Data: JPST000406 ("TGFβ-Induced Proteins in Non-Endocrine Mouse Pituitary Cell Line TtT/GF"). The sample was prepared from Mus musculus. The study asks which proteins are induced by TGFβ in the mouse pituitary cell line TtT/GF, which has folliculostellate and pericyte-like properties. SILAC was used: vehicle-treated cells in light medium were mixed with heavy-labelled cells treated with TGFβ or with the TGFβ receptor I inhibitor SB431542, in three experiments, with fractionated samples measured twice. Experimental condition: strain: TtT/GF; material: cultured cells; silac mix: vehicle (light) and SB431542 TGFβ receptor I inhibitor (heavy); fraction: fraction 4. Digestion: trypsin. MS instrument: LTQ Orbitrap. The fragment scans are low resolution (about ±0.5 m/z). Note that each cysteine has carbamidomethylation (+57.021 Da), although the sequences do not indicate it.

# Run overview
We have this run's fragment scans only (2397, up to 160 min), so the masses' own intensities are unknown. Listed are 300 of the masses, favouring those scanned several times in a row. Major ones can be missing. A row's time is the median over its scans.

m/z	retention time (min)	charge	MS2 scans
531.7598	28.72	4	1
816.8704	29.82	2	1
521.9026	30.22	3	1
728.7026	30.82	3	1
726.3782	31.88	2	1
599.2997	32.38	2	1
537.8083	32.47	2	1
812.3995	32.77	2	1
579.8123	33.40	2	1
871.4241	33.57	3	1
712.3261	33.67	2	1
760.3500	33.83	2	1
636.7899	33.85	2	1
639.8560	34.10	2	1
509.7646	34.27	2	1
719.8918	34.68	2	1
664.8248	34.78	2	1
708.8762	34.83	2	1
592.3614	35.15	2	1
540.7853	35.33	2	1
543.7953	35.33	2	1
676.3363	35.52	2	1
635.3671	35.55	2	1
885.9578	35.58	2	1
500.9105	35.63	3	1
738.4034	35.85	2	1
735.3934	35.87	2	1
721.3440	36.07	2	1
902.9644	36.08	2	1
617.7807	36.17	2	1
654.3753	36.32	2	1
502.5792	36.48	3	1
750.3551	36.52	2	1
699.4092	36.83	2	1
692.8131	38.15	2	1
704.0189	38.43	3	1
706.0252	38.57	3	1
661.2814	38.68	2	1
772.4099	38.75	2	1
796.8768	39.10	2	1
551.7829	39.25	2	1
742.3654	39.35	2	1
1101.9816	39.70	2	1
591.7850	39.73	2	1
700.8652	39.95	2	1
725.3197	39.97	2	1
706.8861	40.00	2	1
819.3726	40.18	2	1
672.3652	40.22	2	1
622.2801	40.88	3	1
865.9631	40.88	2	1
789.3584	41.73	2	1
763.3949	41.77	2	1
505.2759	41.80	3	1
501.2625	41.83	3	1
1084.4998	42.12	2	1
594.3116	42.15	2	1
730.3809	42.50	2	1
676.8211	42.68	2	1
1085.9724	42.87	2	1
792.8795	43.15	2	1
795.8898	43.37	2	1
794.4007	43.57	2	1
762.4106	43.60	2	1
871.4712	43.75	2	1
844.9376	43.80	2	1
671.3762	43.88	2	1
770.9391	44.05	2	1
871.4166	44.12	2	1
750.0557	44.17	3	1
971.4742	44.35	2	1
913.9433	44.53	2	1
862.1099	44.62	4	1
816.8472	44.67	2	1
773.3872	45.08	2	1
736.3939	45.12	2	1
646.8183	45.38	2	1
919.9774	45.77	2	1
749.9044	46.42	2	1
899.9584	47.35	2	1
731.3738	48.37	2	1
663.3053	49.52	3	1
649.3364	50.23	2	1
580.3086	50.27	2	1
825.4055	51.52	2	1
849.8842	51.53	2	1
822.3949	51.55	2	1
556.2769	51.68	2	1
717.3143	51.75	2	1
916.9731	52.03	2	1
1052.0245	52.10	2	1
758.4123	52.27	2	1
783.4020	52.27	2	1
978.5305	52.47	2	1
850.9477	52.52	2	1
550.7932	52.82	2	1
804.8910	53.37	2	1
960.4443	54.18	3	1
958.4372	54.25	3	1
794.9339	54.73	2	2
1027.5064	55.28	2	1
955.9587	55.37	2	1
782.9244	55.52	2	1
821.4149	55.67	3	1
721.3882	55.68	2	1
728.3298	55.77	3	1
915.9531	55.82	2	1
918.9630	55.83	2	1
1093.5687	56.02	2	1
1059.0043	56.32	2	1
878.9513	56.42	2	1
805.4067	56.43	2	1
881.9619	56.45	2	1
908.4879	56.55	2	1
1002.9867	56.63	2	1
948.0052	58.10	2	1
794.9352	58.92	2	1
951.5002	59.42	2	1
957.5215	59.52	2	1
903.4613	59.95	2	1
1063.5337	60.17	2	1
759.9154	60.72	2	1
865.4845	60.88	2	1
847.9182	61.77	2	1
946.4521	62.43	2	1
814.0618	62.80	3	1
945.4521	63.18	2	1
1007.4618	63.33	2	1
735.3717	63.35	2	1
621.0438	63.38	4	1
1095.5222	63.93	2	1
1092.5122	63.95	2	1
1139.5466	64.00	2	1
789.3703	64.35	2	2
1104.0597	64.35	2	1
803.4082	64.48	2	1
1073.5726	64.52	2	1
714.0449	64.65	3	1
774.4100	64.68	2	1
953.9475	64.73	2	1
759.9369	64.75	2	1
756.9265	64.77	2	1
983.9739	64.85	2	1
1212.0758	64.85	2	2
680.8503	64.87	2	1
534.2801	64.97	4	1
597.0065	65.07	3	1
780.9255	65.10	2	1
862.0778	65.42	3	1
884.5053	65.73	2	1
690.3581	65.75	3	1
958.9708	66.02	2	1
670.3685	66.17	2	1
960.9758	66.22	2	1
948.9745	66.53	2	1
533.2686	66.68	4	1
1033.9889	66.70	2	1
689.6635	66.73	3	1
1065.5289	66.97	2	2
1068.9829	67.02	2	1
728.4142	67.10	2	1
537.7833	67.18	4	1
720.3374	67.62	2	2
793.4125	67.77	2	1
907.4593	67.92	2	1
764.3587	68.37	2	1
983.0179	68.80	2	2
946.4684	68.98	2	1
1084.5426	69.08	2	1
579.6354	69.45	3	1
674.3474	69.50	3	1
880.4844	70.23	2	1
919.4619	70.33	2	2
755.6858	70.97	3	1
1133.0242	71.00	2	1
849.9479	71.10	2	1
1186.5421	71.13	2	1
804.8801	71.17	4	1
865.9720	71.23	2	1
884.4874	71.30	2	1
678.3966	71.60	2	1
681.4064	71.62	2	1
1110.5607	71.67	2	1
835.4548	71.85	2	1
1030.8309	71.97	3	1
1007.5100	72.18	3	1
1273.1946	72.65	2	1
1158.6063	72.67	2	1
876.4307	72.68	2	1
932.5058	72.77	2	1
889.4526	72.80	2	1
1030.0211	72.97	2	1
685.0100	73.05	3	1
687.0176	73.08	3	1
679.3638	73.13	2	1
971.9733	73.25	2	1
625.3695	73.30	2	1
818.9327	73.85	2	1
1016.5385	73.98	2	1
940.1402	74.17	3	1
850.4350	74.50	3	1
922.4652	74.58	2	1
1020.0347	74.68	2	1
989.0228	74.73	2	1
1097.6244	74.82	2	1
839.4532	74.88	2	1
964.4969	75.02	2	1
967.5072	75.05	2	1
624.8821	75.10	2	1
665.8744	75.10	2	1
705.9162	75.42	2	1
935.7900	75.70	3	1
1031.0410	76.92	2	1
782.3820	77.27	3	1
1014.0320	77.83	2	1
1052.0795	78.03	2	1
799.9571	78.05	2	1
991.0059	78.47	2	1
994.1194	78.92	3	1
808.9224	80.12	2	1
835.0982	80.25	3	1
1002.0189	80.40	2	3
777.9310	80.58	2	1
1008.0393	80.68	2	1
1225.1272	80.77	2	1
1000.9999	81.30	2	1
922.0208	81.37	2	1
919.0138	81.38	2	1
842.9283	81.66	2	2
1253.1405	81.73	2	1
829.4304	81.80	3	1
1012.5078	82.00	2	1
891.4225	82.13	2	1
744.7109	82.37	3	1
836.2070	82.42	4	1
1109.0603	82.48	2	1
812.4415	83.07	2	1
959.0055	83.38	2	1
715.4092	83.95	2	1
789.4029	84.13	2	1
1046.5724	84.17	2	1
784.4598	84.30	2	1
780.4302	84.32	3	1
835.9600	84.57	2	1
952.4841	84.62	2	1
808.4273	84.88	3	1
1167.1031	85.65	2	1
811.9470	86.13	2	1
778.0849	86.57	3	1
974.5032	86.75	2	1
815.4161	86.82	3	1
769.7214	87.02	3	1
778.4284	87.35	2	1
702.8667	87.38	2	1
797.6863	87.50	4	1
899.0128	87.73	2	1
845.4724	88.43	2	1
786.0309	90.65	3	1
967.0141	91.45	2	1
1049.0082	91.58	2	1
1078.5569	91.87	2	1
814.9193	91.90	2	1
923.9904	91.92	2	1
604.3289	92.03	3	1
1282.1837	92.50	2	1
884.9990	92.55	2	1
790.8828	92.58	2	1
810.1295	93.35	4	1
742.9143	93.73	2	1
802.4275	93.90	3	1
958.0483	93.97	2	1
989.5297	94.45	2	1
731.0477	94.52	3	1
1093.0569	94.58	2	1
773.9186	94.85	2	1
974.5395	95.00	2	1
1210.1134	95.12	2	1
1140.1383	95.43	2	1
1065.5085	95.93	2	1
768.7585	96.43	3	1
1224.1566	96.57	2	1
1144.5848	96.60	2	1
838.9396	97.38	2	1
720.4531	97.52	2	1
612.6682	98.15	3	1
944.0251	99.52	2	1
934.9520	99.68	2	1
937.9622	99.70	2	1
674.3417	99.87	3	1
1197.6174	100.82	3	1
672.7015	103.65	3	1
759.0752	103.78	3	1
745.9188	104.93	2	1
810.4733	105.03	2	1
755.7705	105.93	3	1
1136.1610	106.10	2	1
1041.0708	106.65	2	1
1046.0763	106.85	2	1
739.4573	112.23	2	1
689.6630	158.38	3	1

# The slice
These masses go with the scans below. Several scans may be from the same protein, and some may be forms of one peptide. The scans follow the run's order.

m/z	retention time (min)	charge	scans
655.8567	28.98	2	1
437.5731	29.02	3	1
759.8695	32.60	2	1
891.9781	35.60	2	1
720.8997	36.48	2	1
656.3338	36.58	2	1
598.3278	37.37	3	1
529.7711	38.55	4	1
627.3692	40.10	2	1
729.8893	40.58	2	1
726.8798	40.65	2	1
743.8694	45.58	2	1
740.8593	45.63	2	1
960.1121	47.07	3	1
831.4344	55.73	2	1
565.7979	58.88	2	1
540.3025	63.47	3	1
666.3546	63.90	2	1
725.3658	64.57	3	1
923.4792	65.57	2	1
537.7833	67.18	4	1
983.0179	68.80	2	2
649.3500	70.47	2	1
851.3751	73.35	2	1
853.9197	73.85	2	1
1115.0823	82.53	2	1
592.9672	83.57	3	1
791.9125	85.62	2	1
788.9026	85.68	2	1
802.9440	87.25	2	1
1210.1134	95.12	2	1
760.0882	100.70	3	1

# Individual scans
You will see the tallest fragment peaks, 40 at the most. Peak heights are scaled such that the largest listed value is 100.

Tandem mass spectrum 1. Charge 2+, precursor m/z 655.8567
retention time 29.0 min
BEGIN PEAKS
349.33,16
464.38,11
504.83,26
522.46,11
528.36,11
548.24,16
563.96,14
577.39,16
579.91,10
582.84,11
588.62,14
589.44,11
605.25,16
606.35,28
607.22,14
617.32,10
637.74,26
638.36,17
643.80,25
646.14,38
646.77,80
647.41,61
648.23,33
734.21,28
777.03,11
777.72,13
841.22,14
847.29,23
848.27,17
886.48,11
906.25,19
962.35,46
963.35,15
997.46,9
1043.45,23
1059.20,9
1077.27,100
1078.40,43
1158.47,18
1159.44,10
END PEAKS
Fragment annotation:
605.25,y5
734.21,y6
847.29,y7
962.35,y8
1077.27,y9
606.35,y10(2+)
349.33,b3
464.38,b4
577.39,b5
906.25,b8
1043.45,b9
1158.47,b10
579.91,b10(2+)
646.77,precursor-H2O(2+)
963.35,y8+i
1078.40,y9+i
1159.44,b10+i
Shortlist: {"VK(+6)DDIESLHDK(+6)": 0.99}
Protein: Cytoplasmic dynein 1 heavy chain 1 (Dync1h1, Q9JHU4)

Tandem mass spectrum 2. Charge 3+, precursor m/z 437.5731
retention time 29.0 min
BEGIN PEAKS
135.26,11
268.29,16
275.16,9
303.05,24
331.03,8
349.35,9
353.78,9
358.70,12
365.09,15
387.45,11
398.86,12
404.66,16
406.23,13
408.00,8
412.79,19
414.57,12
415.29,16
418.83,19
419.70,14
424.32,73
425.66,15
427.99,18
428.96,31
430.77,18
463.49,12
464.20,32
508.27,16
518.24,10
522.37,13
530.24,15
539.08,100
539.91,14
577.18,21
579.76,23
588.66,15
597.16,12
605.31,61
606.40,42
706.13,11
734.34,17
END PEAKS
The same neutral mass as scan 1, in a different charge state and at about the same time. Shared peaks include that scan's b4, b10(2+), y5 and y6.
Fragment annotation:
518.24,y4
605.31,y5
303.05,y5(2+)
734.34,y6
424.32,y7(2+)
539.08,y9(2+)
464.20,b4
353.78,b6(2+)
522.37,b9(2+)
579.76,b10(2+)
Shortlist: {"VK(+6)DDIESLHDK(+6)": 0.99}
Protein: Cytoplasmic dynein 1 heavy chain 1 (Dync1h1, Q9JHU4)

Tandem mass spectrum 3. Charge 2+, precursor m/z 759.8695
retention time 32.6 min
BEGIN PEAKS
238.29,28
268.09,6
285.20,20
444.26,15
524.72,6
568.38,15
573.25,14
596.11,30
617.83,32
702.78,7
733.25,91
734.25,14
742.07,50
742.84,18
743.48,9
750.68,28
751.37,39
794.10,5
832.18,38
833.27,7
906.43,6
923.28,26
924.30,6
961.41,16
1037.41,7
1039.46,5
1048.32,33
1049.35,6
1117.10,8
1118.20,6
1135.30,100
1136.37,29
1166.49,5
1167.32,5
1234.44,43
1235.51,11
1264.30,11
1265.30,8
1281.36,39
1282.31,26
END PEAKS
Fragment annotation:
238.29,y2
596.11,y5
733.25,y6
832.18,y7
961.41,y8
1048.32,y9
524.72,y9(2+)
1135.30,y10
568.38,y10(2+)
1234.44,y11
617.83,y11(2+)
702.78,y13(2+)
285.20,b3
923.28,b9
1037.41,b10
1166.49,b11
1281.36,b12
268.09,b3-NH3
906.43,b9-NH3
1264.30,b12-NH3
750.68,precursor-H2O(2+)
734.25,y6+i
833.27,y7+i
924.30,b9+i
1049.35,y9+i
1136.37,y10+i
1235.51,y11+i
1265.30,b12-NH3+i
1282.31,b12+i
Shortlist: {"NGLVSSEVHNEDGR(+6)": 0.99}
Protein: Transmembrane protein 106B (Tmem106b, Q80X71)

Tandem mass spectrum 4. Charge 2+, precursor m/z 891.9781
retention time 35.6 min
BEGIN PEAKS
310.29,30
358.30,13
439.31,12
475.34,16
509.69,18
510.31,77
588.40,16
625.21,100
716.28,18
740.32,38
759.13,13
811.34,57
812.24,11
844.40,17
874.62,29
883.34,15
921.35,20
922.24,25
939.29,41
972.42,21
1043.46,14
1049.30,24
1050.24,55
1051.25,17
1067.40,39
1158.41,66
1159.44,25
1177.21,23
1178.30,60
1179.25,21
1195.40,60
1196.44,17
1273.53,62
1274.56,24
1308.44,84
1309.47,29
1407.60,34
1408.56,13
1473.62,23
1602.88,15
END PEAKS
Fragment annotation:
310.29,y2
439.31,y3
510.31,y4
625.21,y5
740.32,y6
811.34,y7
939.29,y8
1067.40,y9
1195.40,y10
1308.44,y11
1407.60,y12
475.34,b4
588.40,b5
716.28,b6
844.40,b7
972.42,b8
1043.46,b9
1158.41,b10
1273.53,b11
1473.62,b13
1602.88,b14
921.35,y8-H2O
922.24,y8-NH3
1049.30,y9-H2O
358.30,b3-H2O
812.24,y7+i
1159.44,b10+i
1196.44,y10+i
1274.56,b11+i
1309.47,y11+i
1408.56,y12+i
Shortlist: {"K(+6)IQVLQQQADDAEER(+6)": 0.99}
Protein: Tropomyosin 3, related sequence 7 (Tpm3-rs7, D3Z2H9)

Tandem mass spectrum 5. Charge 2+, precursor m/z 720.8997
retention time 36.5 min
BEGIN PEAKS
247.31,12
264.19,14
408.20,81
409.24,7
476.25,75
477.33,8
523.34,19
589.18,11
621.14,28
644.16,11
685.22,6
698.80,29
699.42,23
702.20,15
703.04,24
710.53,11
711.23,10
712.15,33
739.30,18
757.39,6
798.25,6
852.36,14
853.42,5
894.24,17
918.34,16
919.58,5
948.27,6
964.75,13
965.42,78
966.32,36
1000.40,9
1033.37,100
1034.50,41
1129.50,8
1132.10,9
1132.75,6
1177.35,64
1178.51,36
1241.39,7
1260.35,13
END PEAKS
Fragment annotation:
408.20,y3
523.34,y4
739.30,y6
852.36,y7
965.42,y8
1177.35,y10
264.19,b2
476.25,b4
589.18,b5
702.20,b6
918.34,b8
1033.37,b9
1132.75,b10
1260.35,b11
948.27,y8-NH3
685.22,b6-NH3
712.15,precursor-H2O(2+)
409.24,y3+i
477.33,b4+i
853.42,y7+i
966.32,y8+i
1034.50,b9+i
1178.51,y10+i
Shortlist: {"TR(+6)PDLISEDVQR(+6)": 0.99}
Protein: Rho guanine nucleotide exchange factor 1 (Arhgef1, Q61210)

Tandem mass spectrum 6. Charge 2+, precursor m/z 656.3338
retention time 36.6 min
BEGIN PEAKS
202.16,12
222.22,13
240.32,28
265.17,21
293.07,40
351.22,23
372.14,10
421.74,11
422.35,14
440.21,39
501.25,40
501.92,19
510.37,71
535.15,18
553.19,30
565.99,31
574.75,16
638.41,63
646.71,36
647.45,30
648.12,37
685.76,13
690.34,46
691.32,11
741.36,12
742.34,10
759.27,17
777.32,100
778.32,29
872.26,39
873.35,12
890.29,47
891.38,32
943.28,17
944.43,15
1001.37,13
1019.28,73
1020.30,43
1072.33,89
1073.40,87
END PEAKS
Fragment annotation:
240.32,y2
440.21,y4
553.19,y5
690.34,y6
777.32,y7
890.29,y8
1019.28,y9
510.37,y9(2+)
574.75,y10(2+)
293.07,b2
535.15,b4
759.27,b6
872.26,b7
943.28,b8
1072.33,b9
351.22,y3-H2O
1001.37,y9-H2O
741.36,b6-H2O
265.17,a2
647.45,precursor-H2O(2+)
648.12,precursor-NH3(2+)
691.32,y6+i
778.32,y7+i
873.35,b7+i
891.38,y8+i
1020.30,y9+i
Shortlist: {"YEELSHLAESK(+6)": 0.99}
Protein: Utrophin (Utrn, E9Q6R7)

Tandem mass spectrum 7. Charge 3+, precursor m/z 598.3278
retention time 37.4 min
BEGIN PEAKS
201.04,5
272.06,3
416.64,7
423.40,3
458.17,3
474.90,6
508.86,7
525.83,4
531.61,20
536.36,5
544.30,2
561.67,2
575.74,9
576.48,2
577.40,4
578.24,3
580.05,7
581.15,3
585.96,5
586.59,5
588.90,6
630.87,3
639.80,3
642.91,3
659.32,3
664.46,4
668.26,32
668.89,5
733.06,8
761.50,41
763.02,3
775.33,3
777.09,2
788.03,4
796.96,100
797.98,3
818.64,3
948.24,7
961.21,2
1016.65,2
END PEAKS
Fragment annotation:
423.40,y3
536.36,y4
664.46,y5
1016.65,y9
508.86,y9(2+)
575.74,y10(2+)
639.80,y11(2+)
668.26,y12(2+)
733.06,y13(2+)
761.50,y14(2+)
796.96,y15(2+)
531.61,y15(3+)
201.04,b2
272.06,b3
458.17,b5
Shortlist: {"AEAGEGQK(+6)PSPAQLELR(+6)": 0.99}
Protein: Pyridoxal kinase (Pdxk, Q8K183)

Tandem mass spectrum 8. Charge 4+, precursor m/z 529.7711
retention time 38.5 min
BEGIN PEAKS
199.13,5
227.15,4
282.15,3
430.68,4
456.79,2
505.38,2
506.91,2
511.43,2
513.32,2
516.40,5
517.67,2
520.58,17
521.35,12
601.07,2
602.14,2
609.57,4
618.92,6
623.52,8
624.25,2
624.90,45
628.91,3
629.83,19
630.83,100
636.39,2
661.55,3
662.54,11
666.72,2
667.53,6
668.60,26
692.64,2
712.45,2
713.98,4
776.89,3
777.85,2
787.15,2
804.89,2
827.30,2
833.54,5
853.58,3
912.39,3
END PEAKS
Fragment annotation:
282.15,y2
776.89,y13(2+)
833.54,y14(2+)
630.83,y16(3+)
668.60,y17(3+)
227.15,b2
853.58,b15(2+)
624.90,y16-H2O(3+)
662.54,y17-H2O(3+)
636.39,b11-H2O(2+)
199.13,a2
Shortlist: {"LLSHLEETQHTISTDEEK(+6)": 0.99}
Protein: Rho guanine nucleotide exchange factor 1 (Arhgef1, Q61210)

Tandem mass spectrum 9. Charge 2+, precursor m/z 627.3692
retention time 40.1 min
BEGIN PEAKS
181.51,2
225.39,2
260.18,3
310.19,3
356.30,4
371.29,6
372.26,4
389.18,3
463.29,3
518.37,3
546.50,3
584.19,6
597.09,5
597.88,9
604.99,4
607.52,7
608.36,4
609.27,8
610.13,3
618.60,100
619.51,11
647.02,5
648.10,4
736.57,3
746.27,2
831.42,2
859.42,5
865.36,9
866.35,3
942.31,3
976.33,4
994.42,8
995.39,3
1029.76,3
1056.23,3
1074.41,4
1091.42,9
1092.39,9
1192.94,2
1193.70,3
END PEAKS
Fragment annotation:
865.36,y7
994.42,y8
1091.42,y9
260.18,b2
389.18,b3
647.02,b5
746.27,b6
859.42,b7
976.33,y8-H2O
1074.41,y9-NH3
371.29,b3-H2O
942.31,b8-H2O
831.42,a7
618.60,precursor-H2O(2+)
866.35,y7+i
995.39,y8+i
Shortlist: {"R(+6)PEEEVLTLR(+6)": 0.99}
Protein: Eukaryotic translation initiation factor 5B (Eif5b, Q05D44)

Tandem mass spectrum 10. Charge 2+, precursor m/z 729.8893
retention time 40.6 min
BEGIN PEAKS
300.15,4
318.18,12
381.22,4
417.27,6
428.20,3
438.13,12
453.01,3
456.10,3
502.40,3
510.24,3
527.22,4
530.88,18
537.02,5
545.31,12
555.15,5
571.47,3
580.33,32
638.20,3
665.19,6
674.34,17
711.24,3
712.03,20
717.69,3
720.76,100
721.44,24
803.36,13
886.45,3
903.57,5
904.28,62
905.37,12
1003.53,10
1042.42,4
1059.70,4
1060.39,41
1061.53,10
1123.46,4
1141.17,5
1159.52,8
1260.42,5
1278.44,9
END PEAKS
Fragment annotation:
318.18,y2
417.27,y3
545.31,y4
674.34,y5
803.36,y6
904.28,y7
453.01,y7(2+)
1003.53,y8
502.40,y8(2+)
1060.39,y9
530.88,y9(2+)
1159.52,y10
580.33,y10(2+)
456.10,b5
555.15,b6
1278.44,b12
381.22,b4-H2O
438.13,b5-H2O
638.20,b7-H2O
1123.46,b11-H2O
1260.42,b12-H2O
428.20,a5
720.76,precursor-H2O(2+)
905.37,y7+i
1061.53,y9+i
Shortlist: {"EGIVGVTEEQVHR(+6)": 0.99}
Protein: SUN domain-containing protein 2 (Sun2, Q8BJS4)

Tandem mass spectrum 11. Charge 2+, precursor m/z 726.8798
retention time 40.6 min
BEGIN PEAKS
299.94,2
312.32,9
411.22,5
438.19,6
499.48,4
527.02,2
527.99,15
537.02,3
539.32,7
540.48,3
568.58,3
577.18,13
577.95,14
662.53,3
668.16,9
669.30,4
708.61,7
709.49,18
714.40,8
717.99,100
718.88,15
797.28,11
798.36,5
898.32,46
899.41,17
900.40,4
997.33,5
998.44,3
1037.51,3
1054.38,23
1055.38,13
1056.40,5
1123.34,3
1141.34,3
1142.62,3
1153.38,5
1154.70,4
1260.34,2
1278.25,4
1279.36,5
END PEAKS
Against scan 10, this peptide measures about 6.02 Da lighter. Shifted by that mass: scan 10's y2 to 312.32, y3 to 411.22, y4 to 539.32, y5 to 668.16, y6 to 797.28.
Fragment annotation:
312.32,y2
411.22,y3
539.32,y4
668.16,y5
797.28,y6
898.32,y7
997.33,y8
1054.38,y9
527.99,y9(2+)
1153.38,y10
577.18,y10(2+)
662.53,y12(2+)
299.94,b3
1141.34,b11
1037.51,y9-NH3
438.19,b5-H2O
1123.34,b11-H2O
717.99,precursor-H2O(2+)
540.48,y4+i
669.30,y5+i
798.36,y6+i
899.41,y7+i
998.44,y8+i
1055.38,y9+i
Shortlist: {"EGIVGVTEEQVHR": 0.99}
Protein: SUN domain-containing protein 2 (Sun2, Q8BJS4)

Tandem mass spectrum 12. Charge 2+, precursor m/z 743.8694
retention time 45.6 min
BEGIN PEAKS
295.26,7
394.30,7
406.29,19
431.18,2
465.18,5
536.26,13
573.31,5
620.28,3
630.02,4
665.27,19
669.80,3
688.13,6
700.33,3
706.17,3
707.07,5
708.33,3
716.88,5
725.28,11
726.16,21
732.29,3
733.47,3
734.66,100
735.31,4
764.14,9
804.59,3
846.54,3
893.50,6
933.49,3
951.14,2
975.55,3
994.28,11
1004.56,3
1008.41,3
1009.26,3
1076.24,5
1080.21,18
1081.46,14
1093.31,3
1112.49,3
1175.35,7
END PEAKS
Fragment annotation:
295.26,y2
394.30,y3
536.26,y5
665.27,y6
764.14,y7
893.50,y8
994.28,y9
1081.46,y10
406.29,b3
951.14,b8
1093.31,b10
706.17,b6-NH3
933.49,b8-H2O
1004.56,b9-H2O
1076.24,b10-NH3
1175.35,b11-NH3
734.66,precursor-H2O(2+)
Shortlist: {"QNYSTEVEAAVNR(+6)": 0.99}
Protein: Ferritin light chain 1 (Ftl1, P29391)

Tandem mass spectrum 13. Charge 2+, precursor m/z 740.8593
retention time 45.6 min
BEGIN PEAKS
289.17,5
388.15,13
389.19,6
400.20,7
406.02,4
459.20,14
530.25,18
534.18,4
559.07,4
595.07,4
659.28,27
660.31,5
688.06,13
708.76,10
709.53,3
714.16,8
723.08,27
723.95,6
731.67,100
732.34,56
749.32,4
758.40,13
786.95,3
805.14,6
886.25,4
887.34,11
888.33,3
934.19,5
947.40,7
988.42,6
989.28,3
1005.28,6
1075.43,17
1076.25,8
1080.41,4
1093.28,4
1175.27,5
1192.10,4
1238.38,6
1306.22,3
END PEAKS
Compared with scan 12, the neutral mass is about 6.02 Da lighter. The peaks in common include scan 12's b3 and b10. Shifted by that mass: that scan's y2 to 289.17, y3 to 388.15, y5 to 530.25, y6 to 659.28, y7 to 758.40.
Fragment annotation:
289.17,y2
388.15,y3
459.20,y4
530.25,y5
659.28,y6
758.40,y7
887.34,y8
988.42,y9
1075.43,y10
1238.38,y11
406.02,b3
723.08,b6
1093.28,b10
1005.28,b9-NH3
731.67,precursor-H2O(2+)
660.31,y6+i
723.95,b6+i
888.33,y8+i
989.28,y9+i
1076.25,y10+i
Shortlist: {"QNYSTEVEAAVNR": 0.99}
Protein: Ferritin light chain 1 (Ftl1, P29391)

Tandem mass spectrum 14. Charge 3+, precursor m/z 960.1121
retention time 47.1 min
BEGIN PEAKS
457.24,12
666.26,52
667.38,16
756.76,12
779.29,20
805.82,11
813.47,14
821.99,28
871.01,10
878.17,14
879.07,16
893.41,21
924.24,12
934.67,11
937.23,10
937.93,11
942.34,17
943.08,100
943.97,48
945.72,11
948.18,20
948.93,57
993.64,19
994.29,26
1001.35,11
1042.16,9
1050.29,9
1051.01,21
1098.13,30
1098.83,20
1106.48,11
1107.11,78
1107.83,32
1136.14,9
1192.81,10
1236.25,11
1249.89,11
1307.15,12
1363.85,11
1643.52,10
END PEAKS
Fragment annotation:
666.26,y6
779.29,y7
893.41,y8
994.29,y9
1236.25,y11
805.82,y14(2+)
821.99,b14(2+)
879.07,b15(2+)
943.08,b16(2+)
1050.29,b18(2+)
1107.11,b19(2+)
1192.81,b21(2+)
1249.89,b22(2+)
1363.85,b24(2+)
1098.13,b19-H2O(2+)
756.76,b13-NH3(2+) or b13-H2O(2+)
993.64,b17(2+) or y17-H2O(2+)
667.38,y6+i
Shortlist: {"NPGIQVHEDYDCTLNQTNIGNNNNK(+6)": 0.90}
Protein: Protein mono-ADP-ribosyltransferase PARP3 (Parp3, Q3ULW8)

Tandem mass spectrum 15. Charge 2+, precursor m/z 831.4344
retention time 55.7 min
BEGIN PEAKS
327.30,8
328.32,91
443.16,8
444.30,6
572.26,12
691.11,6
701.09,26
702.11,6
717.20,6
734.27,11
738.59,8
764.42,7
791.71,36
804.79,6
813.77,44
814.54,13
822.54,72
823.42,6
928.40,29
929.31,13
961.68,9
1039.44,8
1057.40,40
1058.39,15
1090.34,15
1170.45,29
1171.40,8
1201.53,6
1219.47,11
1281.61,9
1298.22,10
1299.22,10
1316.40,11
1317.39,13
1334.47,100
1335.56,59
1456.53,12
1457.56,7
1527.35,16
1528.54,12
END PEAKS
Fragment annotation:
328.32,y2
443.16,y3
572.26,y4
701.09,y5
928.40,y7
1057.40,y8
1170.45,y9
1298.22,y10
1456.53,y12
1527.35,y13
764.42,y13(2+)
734.27,b7
1090.34,b10
1219.47,b11
1334.47,b12
1039.44,y8-H2O
1281.61,y10-NH3
691.11,y11-H2O(2+)
717.20,b7-NH3
1201.53,b11-H2O
1316.40,b12-H2O
1317.39,b12-NH3
822.54,precursor-H2O(2+)
702.11,y5+i
929.31,y7+i
1058.39,y8+i
1171.40,y9+i
1299.22,y10+i
1335.56,b12+i
1457.56,y12+i
1528.54,y13+i
Shortlist: {"K(+6)AGTQIENIEEDFR(+6)": 0.99}
Protein: Alpha-actinin-1 (Actn1, Q7TPR4) (or a close relative)

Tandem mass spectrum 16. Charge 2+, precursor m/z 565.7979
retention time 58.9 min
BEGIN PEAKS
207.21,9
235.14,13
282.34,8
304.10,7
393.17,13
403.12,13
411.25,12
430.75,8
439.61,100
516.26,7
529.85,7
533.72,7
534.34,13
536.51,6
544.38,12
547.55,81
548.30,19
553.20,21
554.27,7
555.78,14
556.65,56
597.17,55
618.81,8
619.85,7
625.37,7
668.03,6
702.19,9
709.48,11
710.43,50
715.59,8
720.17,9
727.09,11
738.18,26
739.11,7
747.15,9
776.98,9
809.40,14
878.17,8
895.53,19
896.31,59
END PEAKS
Fragment annotation:
282.34,y2
411.25,y3
597.17,y4
710.43,y5
809.40,y6
896.31,y7
235.14,b2
534.34,b5
720.17,b6
304.10,b3-H2O
403.12,b4-H2O
516.26,b5-H2O
207.21,a2
393.17,y3-H2O or a4
556.65,precursor-H2O(2+)
Shortlist: {"FSSVLWEEK(+6)": 0.99}
Protein: Dehydrogenase/reductase SDR family member 4 (Dhrs4, Q99LB2)

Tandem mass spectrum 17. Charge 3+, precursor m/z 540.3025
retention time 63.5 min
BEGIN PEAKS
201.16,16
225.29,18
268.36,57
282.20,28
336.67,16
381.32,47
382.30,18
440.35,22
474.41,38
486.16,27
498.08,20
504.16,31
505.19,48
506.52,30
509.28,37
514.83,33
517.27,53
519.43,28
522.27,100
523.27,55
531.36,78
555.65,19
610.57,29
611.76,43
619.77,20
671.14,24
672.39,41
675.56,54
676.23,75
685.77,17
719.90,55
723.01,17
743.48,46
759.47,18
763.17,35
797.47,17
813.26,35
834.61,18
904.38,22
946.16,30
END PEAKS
Fragment annotation:
268.36,y2
381.32,y3
509.28,y4
672.39,y5
336.67,y5(2+)
743.48,y6
486.16,y8(2+)
519.43,b5
474.41,b9(2+)
555.65,b10(2+)
619.77,b11(2+)
676.23,b12(2+)
719.90,b13(2+)
Shortlist: {"K(+6)LEAAEDIAYQLSR(+6)": 0.99}
Protein: Prohibitin 1 (Phb1, P67778)

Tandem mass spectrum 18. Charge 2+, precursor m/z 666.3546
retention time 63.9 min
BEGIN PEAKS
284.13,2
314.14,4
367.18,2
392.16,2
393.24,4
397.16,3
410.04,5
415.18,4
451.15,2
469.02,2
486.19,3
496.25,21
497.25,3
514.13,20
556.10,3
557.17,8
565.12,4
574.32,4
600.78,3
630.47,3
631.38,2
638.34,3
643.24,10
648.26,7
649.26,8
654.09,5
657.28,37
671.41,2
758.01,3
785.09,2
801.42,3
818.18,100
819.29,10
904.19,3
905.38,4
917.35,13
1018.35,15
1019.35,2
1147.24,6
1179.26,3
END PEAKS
Fragment annotation:
410.04,y3
557.17,y4
818.18,y6
917.35,y7
1018.35,y8
574.32,y9(2+)
314.14,b3
415.18,b4
514.13,b5
392.16,y3-H2O
654.09,y5-NH3
397.16,b4-H2O
496.25,b5-H2O
643.24,b6-H2O
905.38,b8-NH3
486.19,a5
657.28,precursor-H2O(2+)
497.25,b5-H2O+i
819.29,y6+i
1019.35,y8+i
Shortlist: {"LAETVFNFQEK(+6)": 0.99}
Protein: Cytoplasmic dynein 1 heavy chain 1 (Dync1h1, Q9JHU4)

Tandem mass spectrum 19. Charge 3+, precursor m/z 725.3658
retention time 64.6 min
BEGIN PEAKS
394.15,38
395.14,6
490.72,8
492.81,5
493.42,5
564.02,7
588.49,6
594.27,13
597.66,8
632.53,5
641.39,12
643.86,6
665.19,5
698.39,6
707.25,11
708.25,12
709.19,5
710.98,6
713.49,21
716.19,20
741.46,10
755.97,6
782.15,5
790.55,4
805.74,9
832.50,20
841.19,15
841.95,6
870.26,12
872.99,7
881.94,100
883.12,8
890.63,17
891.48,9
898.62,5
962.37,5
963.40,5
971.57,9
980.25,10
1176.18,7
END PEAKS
Fragment annotation:
394.15,y4
594.27,y6
741.46,y7
870.26,y8
597.66,y11(2+)
641.39,y12(2+)
698.39,y13(2+)
805.74,y16(2+)
564.02,b5
665.19,b6
490.72,b10(2+)
841.19,b16(2+)
971.57,y19-H2O(2+)
643.86,b13-H2O(2+)
708.25,b14-H2O(2+)
832.50,b16-H2O(2+)
881.94,b17-H2O(2+)
980.25,b10 or y19(2+)
395.14,y4+i
Shortlist: {"ITYGETGGNSPVQEFTVPGSK(+6)": 0.99}
Protein: Fibronectin (Fn1, P11276)

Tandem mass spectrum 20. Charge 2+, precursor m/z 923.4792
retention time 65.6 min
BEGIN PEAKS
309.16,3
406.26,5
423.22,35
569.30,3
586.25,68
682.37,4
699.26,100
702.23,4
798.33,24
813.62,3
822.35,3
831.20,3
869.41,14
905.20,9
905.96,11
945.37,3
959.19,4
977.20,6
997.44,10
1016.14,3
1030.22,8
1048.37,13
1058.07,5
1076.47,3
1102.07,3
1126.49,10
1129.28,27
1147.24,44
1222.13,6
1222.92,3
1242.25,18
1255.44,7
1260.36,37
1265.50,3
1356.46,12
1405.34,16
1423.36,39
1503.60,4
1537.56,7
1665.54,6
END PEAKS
Fragment annotation:
309.16,y2
423.22,y3
586.25,y4
699.26,y5
798.33,y6
869.41,y7
997.44,y8
1126.49,y9
1255.44,y10
1356.46,y11
1503.60,y12
977.20,b9
1048.37,b10
1147.24,b11
1260.36,b12
1423.36,b13
1537.56,b14
1665.54,b15
406.26,y3-NH3
569.30,y4-NH3
682.37,y5-NH3
822.35,y14-H2O(2+)
702.23,b7-H2O
959.19,b9-H2O
1030.22,b10-H2O
1129.28,b11-H2O
1242.25,b12-H2O
1405.34,b13-H2O
Shortlist: {"LASAFTEEQAVLYNQR(+6)": 0.99}
Protein: Signal recognition particle subunit SRP68 (Srp68, Q8BMA6)

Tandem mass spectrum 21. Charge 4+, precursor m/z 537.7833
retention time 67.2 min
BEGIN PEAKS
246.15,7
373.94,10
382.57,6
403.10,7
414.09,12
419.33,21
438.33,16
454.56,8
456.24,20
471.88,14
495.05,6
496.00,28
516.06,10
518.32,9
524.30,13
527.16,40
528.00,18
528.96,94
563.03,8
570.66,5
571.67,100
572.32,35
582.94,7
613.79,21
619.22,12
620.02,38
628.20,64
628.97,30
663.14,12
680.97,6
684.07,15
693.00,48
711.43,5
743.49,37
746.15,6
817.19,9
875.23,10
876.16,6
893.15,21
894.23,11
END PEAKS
Fragment annotation:
414.09,y6(2+)
471.88,y7(2+)
571.67,y9(2+)
628.20,y10(2+)
419.33,y10(3+)
743.49,y12(2+)
496.00,y12(3+)
817.19,y13(2+)
403.10,b3
516.06,b4
663.14,b5
382.57,b6(2+)
893.15,b7
619.22,y10-H2O(2+)
746.15,b6-H2O
875.23,b7-H2O
693.00,y11(2+) or y5
876.16,b7-H2O+i
894.23,b7+i
Shortlist: {"CLELFTELAEDK(+6)ENYK(+6)K(+6)": 0.99}
Protein: Heat shock protein HSP 90-alpha (Hsp90aa1, P07901)

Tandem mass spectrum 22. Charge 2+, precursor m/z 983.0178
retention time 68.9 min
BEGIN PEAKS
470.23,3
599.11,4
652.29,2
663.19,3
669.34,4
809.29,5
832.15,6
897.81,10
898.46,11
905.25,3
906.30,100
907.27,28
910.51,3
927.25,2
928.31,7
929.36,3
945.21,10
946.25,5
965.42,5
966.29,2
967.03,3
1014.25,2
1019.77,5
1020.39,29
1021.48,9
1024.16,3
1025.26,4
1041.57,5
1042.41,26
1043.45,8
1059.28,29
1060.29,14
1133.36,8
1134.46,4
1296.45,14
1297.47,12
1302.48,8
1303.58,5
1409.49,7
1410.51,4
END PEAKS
Fragment annotation:
470.23,y3
599.11,y4
809.29,y6
906.30,y7
1020.39,y8
1133.36,y9
1296.45,y10
1409.49,y11
669.34,b6
832.15,b7
945.21,b8
1059.28,b9
652.29,b6-NH3
927.25,b8-H2O
928.31,b8-NH3
1041.57,b9-H2O
1042.41,b9-NH3
907.27,y7+i
929.36,b8-NH3+i
946.25,b8+i
1021.48,y8+i
1043.45,b9-NH3+i
1060.29,b9+i
1134.46,y9+i
1297.47,y10+i
1410.51,y11+i
Shortlist: {"ITNQVIYLNPPIEECR(+6)": 0.99}
Protein: Cytoplasmic dynein 1 heavy chain 1 (Dync1h1, Q9JHU4)

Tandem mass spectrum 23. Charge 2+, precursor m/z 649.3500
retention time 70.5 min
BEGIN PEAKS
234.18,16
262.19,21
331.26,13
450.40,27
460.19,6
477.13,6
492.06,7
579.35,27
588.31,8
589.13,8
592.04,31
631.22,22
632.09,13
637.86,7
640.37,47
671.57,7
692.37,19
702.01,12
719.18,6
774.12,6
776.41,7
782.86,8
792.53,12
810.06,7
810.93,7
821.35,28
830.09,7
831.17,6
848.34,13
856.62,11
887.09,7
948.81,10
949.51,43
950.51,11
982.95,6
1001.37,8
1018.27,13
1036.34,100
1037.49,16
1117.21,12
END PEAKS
Fragment annotation:
450.40,y4
579.35,y5
692.37,y6
821.35,y7
949.51,y9
1036.34,y10
592.04,y11(2+)
477.13,b5
719.18,b7
848.34,b8
1018.27,b10
331.26,b3-H2O
460.19,b5-NH3
588.31,b6-H2O
1001.37,b10-NH3
234.18,a2
262.19,b2 or y2-H2O
640.37,precursor-H2O(2+)
950.51,y9+i
1037.49,y10+i
Shortlist: {"NFSGAELEGLVR(+6)": 0.99}
Protein: Vesicle-fusing ATPase (Nsf, P46460)

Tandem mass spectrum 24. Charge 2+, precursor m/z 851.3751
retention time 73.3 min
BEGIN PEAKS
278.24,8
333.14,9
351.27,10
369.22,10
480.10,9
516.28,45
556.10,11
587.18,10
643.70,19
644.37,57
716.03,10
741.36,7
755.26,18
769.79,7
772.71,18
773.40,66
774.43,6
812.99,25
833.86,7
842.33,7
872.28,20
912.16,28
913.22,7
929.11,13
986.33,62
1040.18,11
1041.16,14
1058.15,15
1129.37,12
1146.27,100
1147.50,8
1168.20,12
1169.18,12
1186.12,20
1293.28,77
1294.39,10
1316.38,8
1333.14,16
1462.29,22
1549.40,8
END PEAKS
Fragment annotation:
369.22,y3
516.28,y4
587.18,y5
644.37,y6
773.40,y7
872.28,y8
986.33,y9
1146.27,y10
1293.28,y11
741.36,y13(2+)
769.79,y14(2+)
556.10,b5
716.03,b6
929.11,b8
1058.15,b9
1186.12,b11
1333.14,b12
1462.29,b13
1549.40,b14
755.26,y7-H2O
1129.37,y10-NH3
812.99,b7-NH3
912.16,b8-NH3
1040.18,b9-H2O
1041.16,b9-NH3
1168.20,b11-H2O
1316.38,b12-NH3
842.33,precursor-H2O(2+)
774.43,y7+i
913.22,b8-NH3+i
1294.39,y11+i
Shortlist: {"YGGMFCNVEGAFESK(+6)": 0.99}
Protein: Dihydropyrimidinase-like 3 (Dpysl3, E9PWE8)

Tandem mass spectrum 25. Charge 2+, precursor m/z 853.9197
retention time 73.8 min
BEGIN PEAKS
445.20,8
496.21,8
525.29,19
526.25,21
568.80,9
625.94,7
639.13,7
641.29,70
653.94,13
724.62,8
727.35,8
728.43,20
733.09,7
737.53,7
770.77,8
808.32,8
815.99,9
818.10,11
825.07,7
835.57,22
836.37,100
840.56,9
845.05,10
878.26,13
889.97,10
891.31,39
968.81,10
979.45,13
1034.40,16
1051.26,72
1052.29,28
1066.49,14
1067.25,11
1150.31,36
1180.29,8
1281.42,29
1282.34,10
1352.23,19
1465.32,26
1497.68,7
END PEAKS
Fragment annotation:
641.29,y5
728.43,y6
891.31,y7
1051.26,y8
1150.31,y9
1281.42,y10
1352.23,y11
1465.32,y12
733.09,y12(2+)
979.45,b8
1066.49,b9
639.13,b6-NH3
526.25,y8(2+) or y4-H2O
845.05,precursor-H2O(2+)
1052.29,y8+i
1282.34,y10+i
Shortlist: {"IQLAMVCYSPDFEK(+6)": 0.99}
Protein: Glutathione S-transferase Mu 2 (Gstm2, P15626)

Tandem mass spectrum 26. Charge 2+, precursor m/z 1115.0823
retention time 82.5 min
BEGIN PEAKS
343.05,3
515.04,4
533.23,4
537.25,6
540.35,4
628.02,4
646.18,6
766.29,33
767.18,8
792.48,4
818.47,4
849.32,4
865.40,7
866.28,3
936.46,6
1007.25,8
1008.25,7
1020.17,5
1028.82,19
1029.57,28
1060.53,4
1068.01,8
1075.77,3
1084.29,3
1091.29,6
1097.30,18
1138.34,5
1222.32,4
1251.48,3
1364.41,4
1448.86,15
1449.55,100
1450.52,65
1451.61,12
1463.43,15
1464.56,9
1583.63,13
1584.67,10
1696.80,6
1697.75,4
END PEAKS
Fragment annotation:
540.35,y4
766.29,y6
865.40,y7
936.46,y8
1007.25,y9
1138.34,y10
1251.48,y11
1449.55,y13
1583.63,y14
792.48,y14(2+)
1696.80,y15
1028.82,y18(2+)
533.23,b5
646.18,b6
1091.29,b10
1222.32,b11
1364.41,b13
1463.43,b14
515.04,b5-H2O
628.02,b6-H2O
849.32,a8
767.18,y6+i
866.28,y7+i
1450.52,y13+i
1464.56,b14+i
1584.67,y14+i
1697.75,y15+i
Shortlist: {"GDCTVLK(+6)PTLMAAVPEIMDR(+6)": 0.99}
Protein: Long-chain-fatty-acid--CoA ligase 4 (Acsl4, Q9QUJ7)

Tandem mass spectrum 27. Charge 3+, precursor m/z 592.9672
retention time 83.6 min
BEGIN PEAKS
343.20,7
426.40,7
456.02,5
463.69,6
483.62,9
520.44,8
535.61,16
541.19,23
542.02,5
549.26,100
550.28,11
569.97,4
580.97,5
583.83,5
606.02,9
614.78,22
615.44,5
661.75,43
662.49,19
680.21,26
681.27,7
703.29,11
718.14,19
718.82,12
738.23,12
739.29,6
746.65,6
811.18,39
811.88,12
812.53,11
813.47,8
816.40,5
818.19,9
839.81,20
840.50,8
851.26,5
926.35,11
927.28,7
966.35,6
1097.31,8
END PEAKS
Fragment annotation:
549.26,y5
680.21,y6
811.18,y7
926.35,y8
463.69,y8(2+)
520.44,y9(2+)
703.29,y12(2+)
818.19,y14(2+)
738.23,b7
851.26,b8
426.40,b8(2+)
966.35,b9
483.62,b9(2+)
1097.31,b10
614.78,b11(2+)
718.82,b13-H2O(2+)
550.28,y5+i
681.27,y6+i
739.29,b7+i
927.28,y8+i
Shortlist: {"AAVMHDILDMMPEGIK(+6)": 0.99}
Protein: Pre-mRNA-processing-splicing factor 8 (Prpf8, Q99PV0)

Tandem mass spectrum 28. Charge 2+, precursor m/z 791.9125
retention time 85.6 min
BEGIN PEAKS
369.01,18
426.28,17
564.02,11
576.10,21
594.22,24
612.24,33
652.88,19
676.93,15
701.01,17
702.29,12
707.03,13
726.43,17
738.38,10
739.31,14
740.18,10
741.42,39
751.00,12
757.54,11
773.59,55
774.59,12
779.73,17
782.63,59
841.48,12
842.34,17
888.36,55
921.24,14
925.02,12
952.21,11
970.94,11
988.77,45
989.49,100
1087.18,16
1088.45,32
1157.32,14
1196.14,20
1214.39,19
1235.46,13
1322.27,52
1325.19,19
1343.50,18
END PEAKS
Fragment annotation:
369.01,y3
426.28,y4
612.24,y6
741.42,y7
888.36,y8
989.49,y9
1088.45,y10
1235.46,y11
1322.27,y12
594.22,b5
842.34,b7
1157.32,b10
1214.39,b11
1343.50,b12
652.88,y12-H2O(2+)
726.43,y13-H2O(2+)
576.10,b5-H2O
782.63,precursor-H2O(2+)
Shortlist: {"LFSFVTFESVGESK(+6)": 0.99}
Protein: Exportin-5 (Xpo5, Q924C1)

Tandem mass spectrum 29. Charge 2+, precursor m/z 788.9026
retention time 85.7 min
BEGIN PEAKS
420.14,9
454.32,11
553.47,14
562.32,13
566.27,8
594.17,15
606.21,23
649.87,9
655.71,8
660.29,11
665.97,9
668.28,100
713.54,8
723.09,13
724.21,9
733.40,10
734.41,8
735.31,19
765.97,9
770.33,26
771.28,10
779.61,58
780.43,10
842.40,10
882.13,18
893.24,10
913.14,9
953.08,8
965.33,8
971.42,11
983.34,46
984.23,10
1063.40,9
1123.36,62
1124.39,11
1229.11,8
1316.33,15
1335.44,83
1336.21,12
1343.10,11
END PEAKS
Compared with scan 28, the neutral mass is about 6.02 Da lighter. The peaks in common include that scan's b5 and b7. Moved by the same mass: scan 28's y4 to 420.14, y6 to 606.21, y7 to 735.31, y8 to 882.13, y9 to 983.34.
Fragment annotation:
420.14,y4
606.21,y6
735.31,y7
882.13,y8
983.34,y9
1316.33,y12
594.17,b5
842.40,b7
971.42,b8
965.33,y9-H2O
649.87,y12-H2O(2+)
953.08,b8-H2O
566.27,a5
779.61,precursor-H2O(2+)
984.23,y9+i
Shortlist: {"LFSFVTFESVGESK": 0.99}
Protein: Exportin-5 (Xpo5, Q924C1)

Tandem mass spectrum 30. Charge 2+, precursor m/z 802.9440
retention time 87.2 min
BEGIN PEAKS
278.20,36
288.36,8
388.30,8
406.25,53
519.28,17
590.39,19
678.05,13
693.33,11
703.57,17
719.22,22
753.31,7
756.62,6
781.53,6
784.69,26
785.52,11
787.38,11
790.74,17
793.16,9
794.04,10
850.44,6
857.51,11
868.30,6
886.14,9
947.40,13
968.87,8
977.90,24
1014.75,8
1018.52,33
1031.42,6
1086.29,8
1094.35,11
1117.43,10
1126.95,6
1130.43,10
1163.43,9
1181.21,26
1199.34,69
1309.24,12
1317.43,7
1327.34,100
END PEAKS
Fragment annotation:
278.20,y2
406.25,y3
519.28,y4
590.39,y5
719.22,y6
947.40,y8
1018.52,y9
1117.43,y10
787.38,b7
1086.29,b10
1199.34,b11
1327.34,b12
388.30,y3-H2O
868.30,b8-H2O
794.04,precursor-H2O(2+)
Shortlist: {"WSTLVAEVEALQPR(+6)": 0.98}
Protein: Utrophin (Utrn, E9Q6R7)

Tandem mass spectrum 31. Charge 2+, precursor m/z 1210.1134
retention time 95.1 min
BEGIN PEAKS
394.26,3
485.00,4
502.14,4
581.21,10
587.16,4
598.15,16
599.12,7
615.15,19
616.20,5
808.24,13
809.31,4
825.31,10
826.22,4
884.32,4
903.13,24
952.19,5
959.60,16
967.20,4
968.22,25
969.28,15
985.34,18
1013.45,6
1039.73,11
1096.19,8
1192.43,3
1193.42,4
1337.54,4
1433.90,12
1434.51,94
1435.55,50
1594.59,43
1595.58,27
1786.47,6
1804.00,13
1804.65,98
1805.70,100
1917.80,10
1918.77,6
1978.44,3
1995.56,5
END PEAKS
Fragment annotation:
884.32,y8
1013.45,y9
1337.54,y12
1434.51,y13
1594.59,y14
1804.65,y16
903.13,y16(2+)
1917.80,y17
959.60,y17(2+)
1039.73,y18(2+)
1096.19,y19(2+)
502.14,b4
615.15,b5
825.31,b7
985.34,b8
1995.56,b17
485.00,b4-NH3
598.15,b5-NH3
808.24,b7-NH3
967.20,b8-H2O
968.22,b8-NH3
587.16,a5
599.12,b5-NH3+i
616.20,b5+i
809.31,b7-NH3+i
826.22,b7+i
969.28,b8-NH3+i
1435.55,y13+i
1595.58,y14+i
1805.70,y16+i
1918.77,y17+i
Shortlist: {"NNLCLPICPPNIESMEILGTK(+6)": 0.99}
Protein: Lymphocyte antigen 6A-2/6E-1 (Ly6a, P05533)

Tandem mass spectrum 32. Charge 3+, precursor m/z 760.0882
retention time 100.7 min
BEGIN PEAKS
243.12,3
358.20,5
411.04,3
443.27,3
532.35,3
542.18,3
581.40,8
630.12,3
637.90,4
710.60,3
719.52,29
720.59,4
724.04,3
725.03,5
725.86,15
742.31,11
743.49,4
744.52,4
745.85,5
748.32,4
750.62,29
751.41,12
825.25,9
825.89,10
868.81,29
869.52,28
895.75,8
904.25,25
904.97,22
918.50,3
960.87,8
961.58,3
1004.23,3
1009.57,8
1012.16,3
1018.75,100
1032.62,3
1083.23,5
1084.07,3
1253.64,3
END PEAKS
Fragment annotation:
532.35,y4
918.50,y8
581.40,y10(2+)
637.90,y11(2+)
719.52,y12(2+)
825.89,y14(2+)
868.81,y15(2+)
904.25,y16(2+)
960.87,y17(2+)
1018.75,y18(2+)
1083.23,y19(2+)
243.12,b2
358.20,b3
542.18,b5
742.31,b7
710.60,y12-H2O(2+)
1009.57,y18-H2O(2+)
443.27,a4
743.49,b7+i
Shortlist: {"LEDLASLVYLNESSVLHTLR(+6)": 0.99}
Protein: Unconventional myosin-XVIIIa (Myo18a, Q9JMH9)

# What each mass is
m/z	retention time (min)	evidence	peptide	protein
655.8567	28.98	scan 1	VK(+6)DDIESLHDK(+6)	Dync1h1
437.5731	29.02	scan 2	VK(+6)DDIESLHDK(+6)	Dync1h1
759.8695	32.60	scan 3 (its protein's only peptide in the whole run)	NGLVSSEVHNEDGR(+6)	Tmem106b (rests on one peptide)
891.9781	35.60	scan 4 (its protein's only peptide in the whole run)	K(+6)IQVLQQQADDAEER(+6)	Tpm3-rs7 (rests on one peptide)
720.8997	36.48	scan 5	TR(+6)PDLISEDVQR(+6)	Arhgef1
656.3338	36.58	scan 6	YEELSHLAESK(+6)	Utrn
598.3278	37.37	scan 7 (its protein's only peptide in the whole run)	AEAGEGQK(+6)PSPAQLELR(+6)	Pdxk (rests on one peptide)
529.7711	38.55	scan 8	LLSHLEETQHTISTDEEK(+6)	Arhgef1
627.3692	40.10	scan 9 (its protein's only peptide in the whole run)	R(+6)PEEEVLTLR(+6)	Eif5b (rests on one peptide)
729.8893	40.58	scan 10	EGIVGVTEEQVHR(+6)	Sun2
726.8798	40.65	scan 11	EGIVGVTEEQVHR	Sun2
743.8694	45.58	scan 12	QNYSTEVEAAVNR(+6)	Ftl1
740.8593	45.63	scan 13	QNYSTEVEAAVNR	Ftl1
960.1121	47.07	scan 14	NPGIQVHEDYDCTLNQTNIGNNNNK(+6)	Parp3
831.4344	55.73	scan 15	K(+6)AGTQIENIEEDFR(+6)	Actn1 (or a close relative)
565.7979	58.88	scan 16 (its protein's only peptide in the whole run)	FSSVLWEEK(+6)	Dhrs4 (rests on one peptide)
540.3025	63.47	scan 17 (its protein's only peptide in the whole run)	K(+6)LEAAEDIAYQLSR(+6)	Phb1 (rests on one peptide)
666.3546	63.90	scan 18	LAETVFNFQEK(+6)	Dync1h1
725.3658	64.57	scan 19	ITYGETGGNSPVQEFTVPGSK(+6)	Fn1
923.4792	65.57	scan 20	LASAFTEEQAVLYNQR(+6)	Srp68
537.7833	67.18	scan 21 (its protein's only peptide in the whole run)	CLELFTELAEDK(+6)ENYK(+6)K(+6)	Hsp90aa1 (rests on one peptide)
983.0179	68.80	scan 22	ITNQVIYLNPPIEECR(+6)	Dync1h1
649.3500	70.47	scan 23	NFSGAELEGLVR(+6)	Nsf
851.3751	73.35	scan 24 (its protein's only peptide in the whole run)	YGGMFCNVEGAFESK(+6)	Dpysl3 (rests on one peptide)
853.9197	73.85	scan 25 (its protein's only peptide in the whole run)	IQLAMVCYSPDFEK(+6)	Gstm2 (rests on one peptide)
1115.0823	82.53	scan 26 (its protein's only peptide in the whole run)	GDCTVLK(+6)PTLMAAVPEIMDR(+6)	Acsl4 (rests on one peptide)
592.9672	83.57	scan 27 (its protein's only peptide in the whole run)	AAVMHDILDMMPEGIK(+6)	Prpf8 (rests on one peptide)
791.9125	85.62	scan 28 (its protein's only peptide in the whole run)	LFSFVTFESVGESK(+6)	Xpo5 (rests on one peptide)
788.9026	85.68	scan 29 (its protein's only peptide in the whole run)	LFSFVTFESVGESK	Xpo5 (rests on one peptide)
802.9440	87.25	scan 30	WSTLVAEVEALQPR(+6)	Utrn
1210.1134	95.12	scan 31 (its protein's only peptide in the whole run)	NNLCLPICPPNIESMEILGTK(+6)	Ly6a (rests on one peptide)
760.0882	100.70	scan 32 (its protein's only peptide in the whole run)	LEDLASLVYLNESSVLHTLR(+6)	Myo18a (rests on one peptide)

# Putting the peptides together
- Scans 1, 2, 18 and 22: 3 peptides of Cytoplasmic dynein 1 heavy chain 1 (Dync1h1, Q9JHU4). These scans cover residues 610-620, 834-844 and 962-977 of its 4644 residues.
- Scans 5 and 8: 2 peptides of Rho guanine nucleotide exchange factor 1 (Arhgef1, Q61210). These scans cover residues 123-134 and 195-212 of its 920 residues.
- Scans 6 and 30: 2 peptides of Utrophin (Utrn, E9Q6R7). These scans cover residues 1318-1328 and 2065-2078 of its 3430 residues.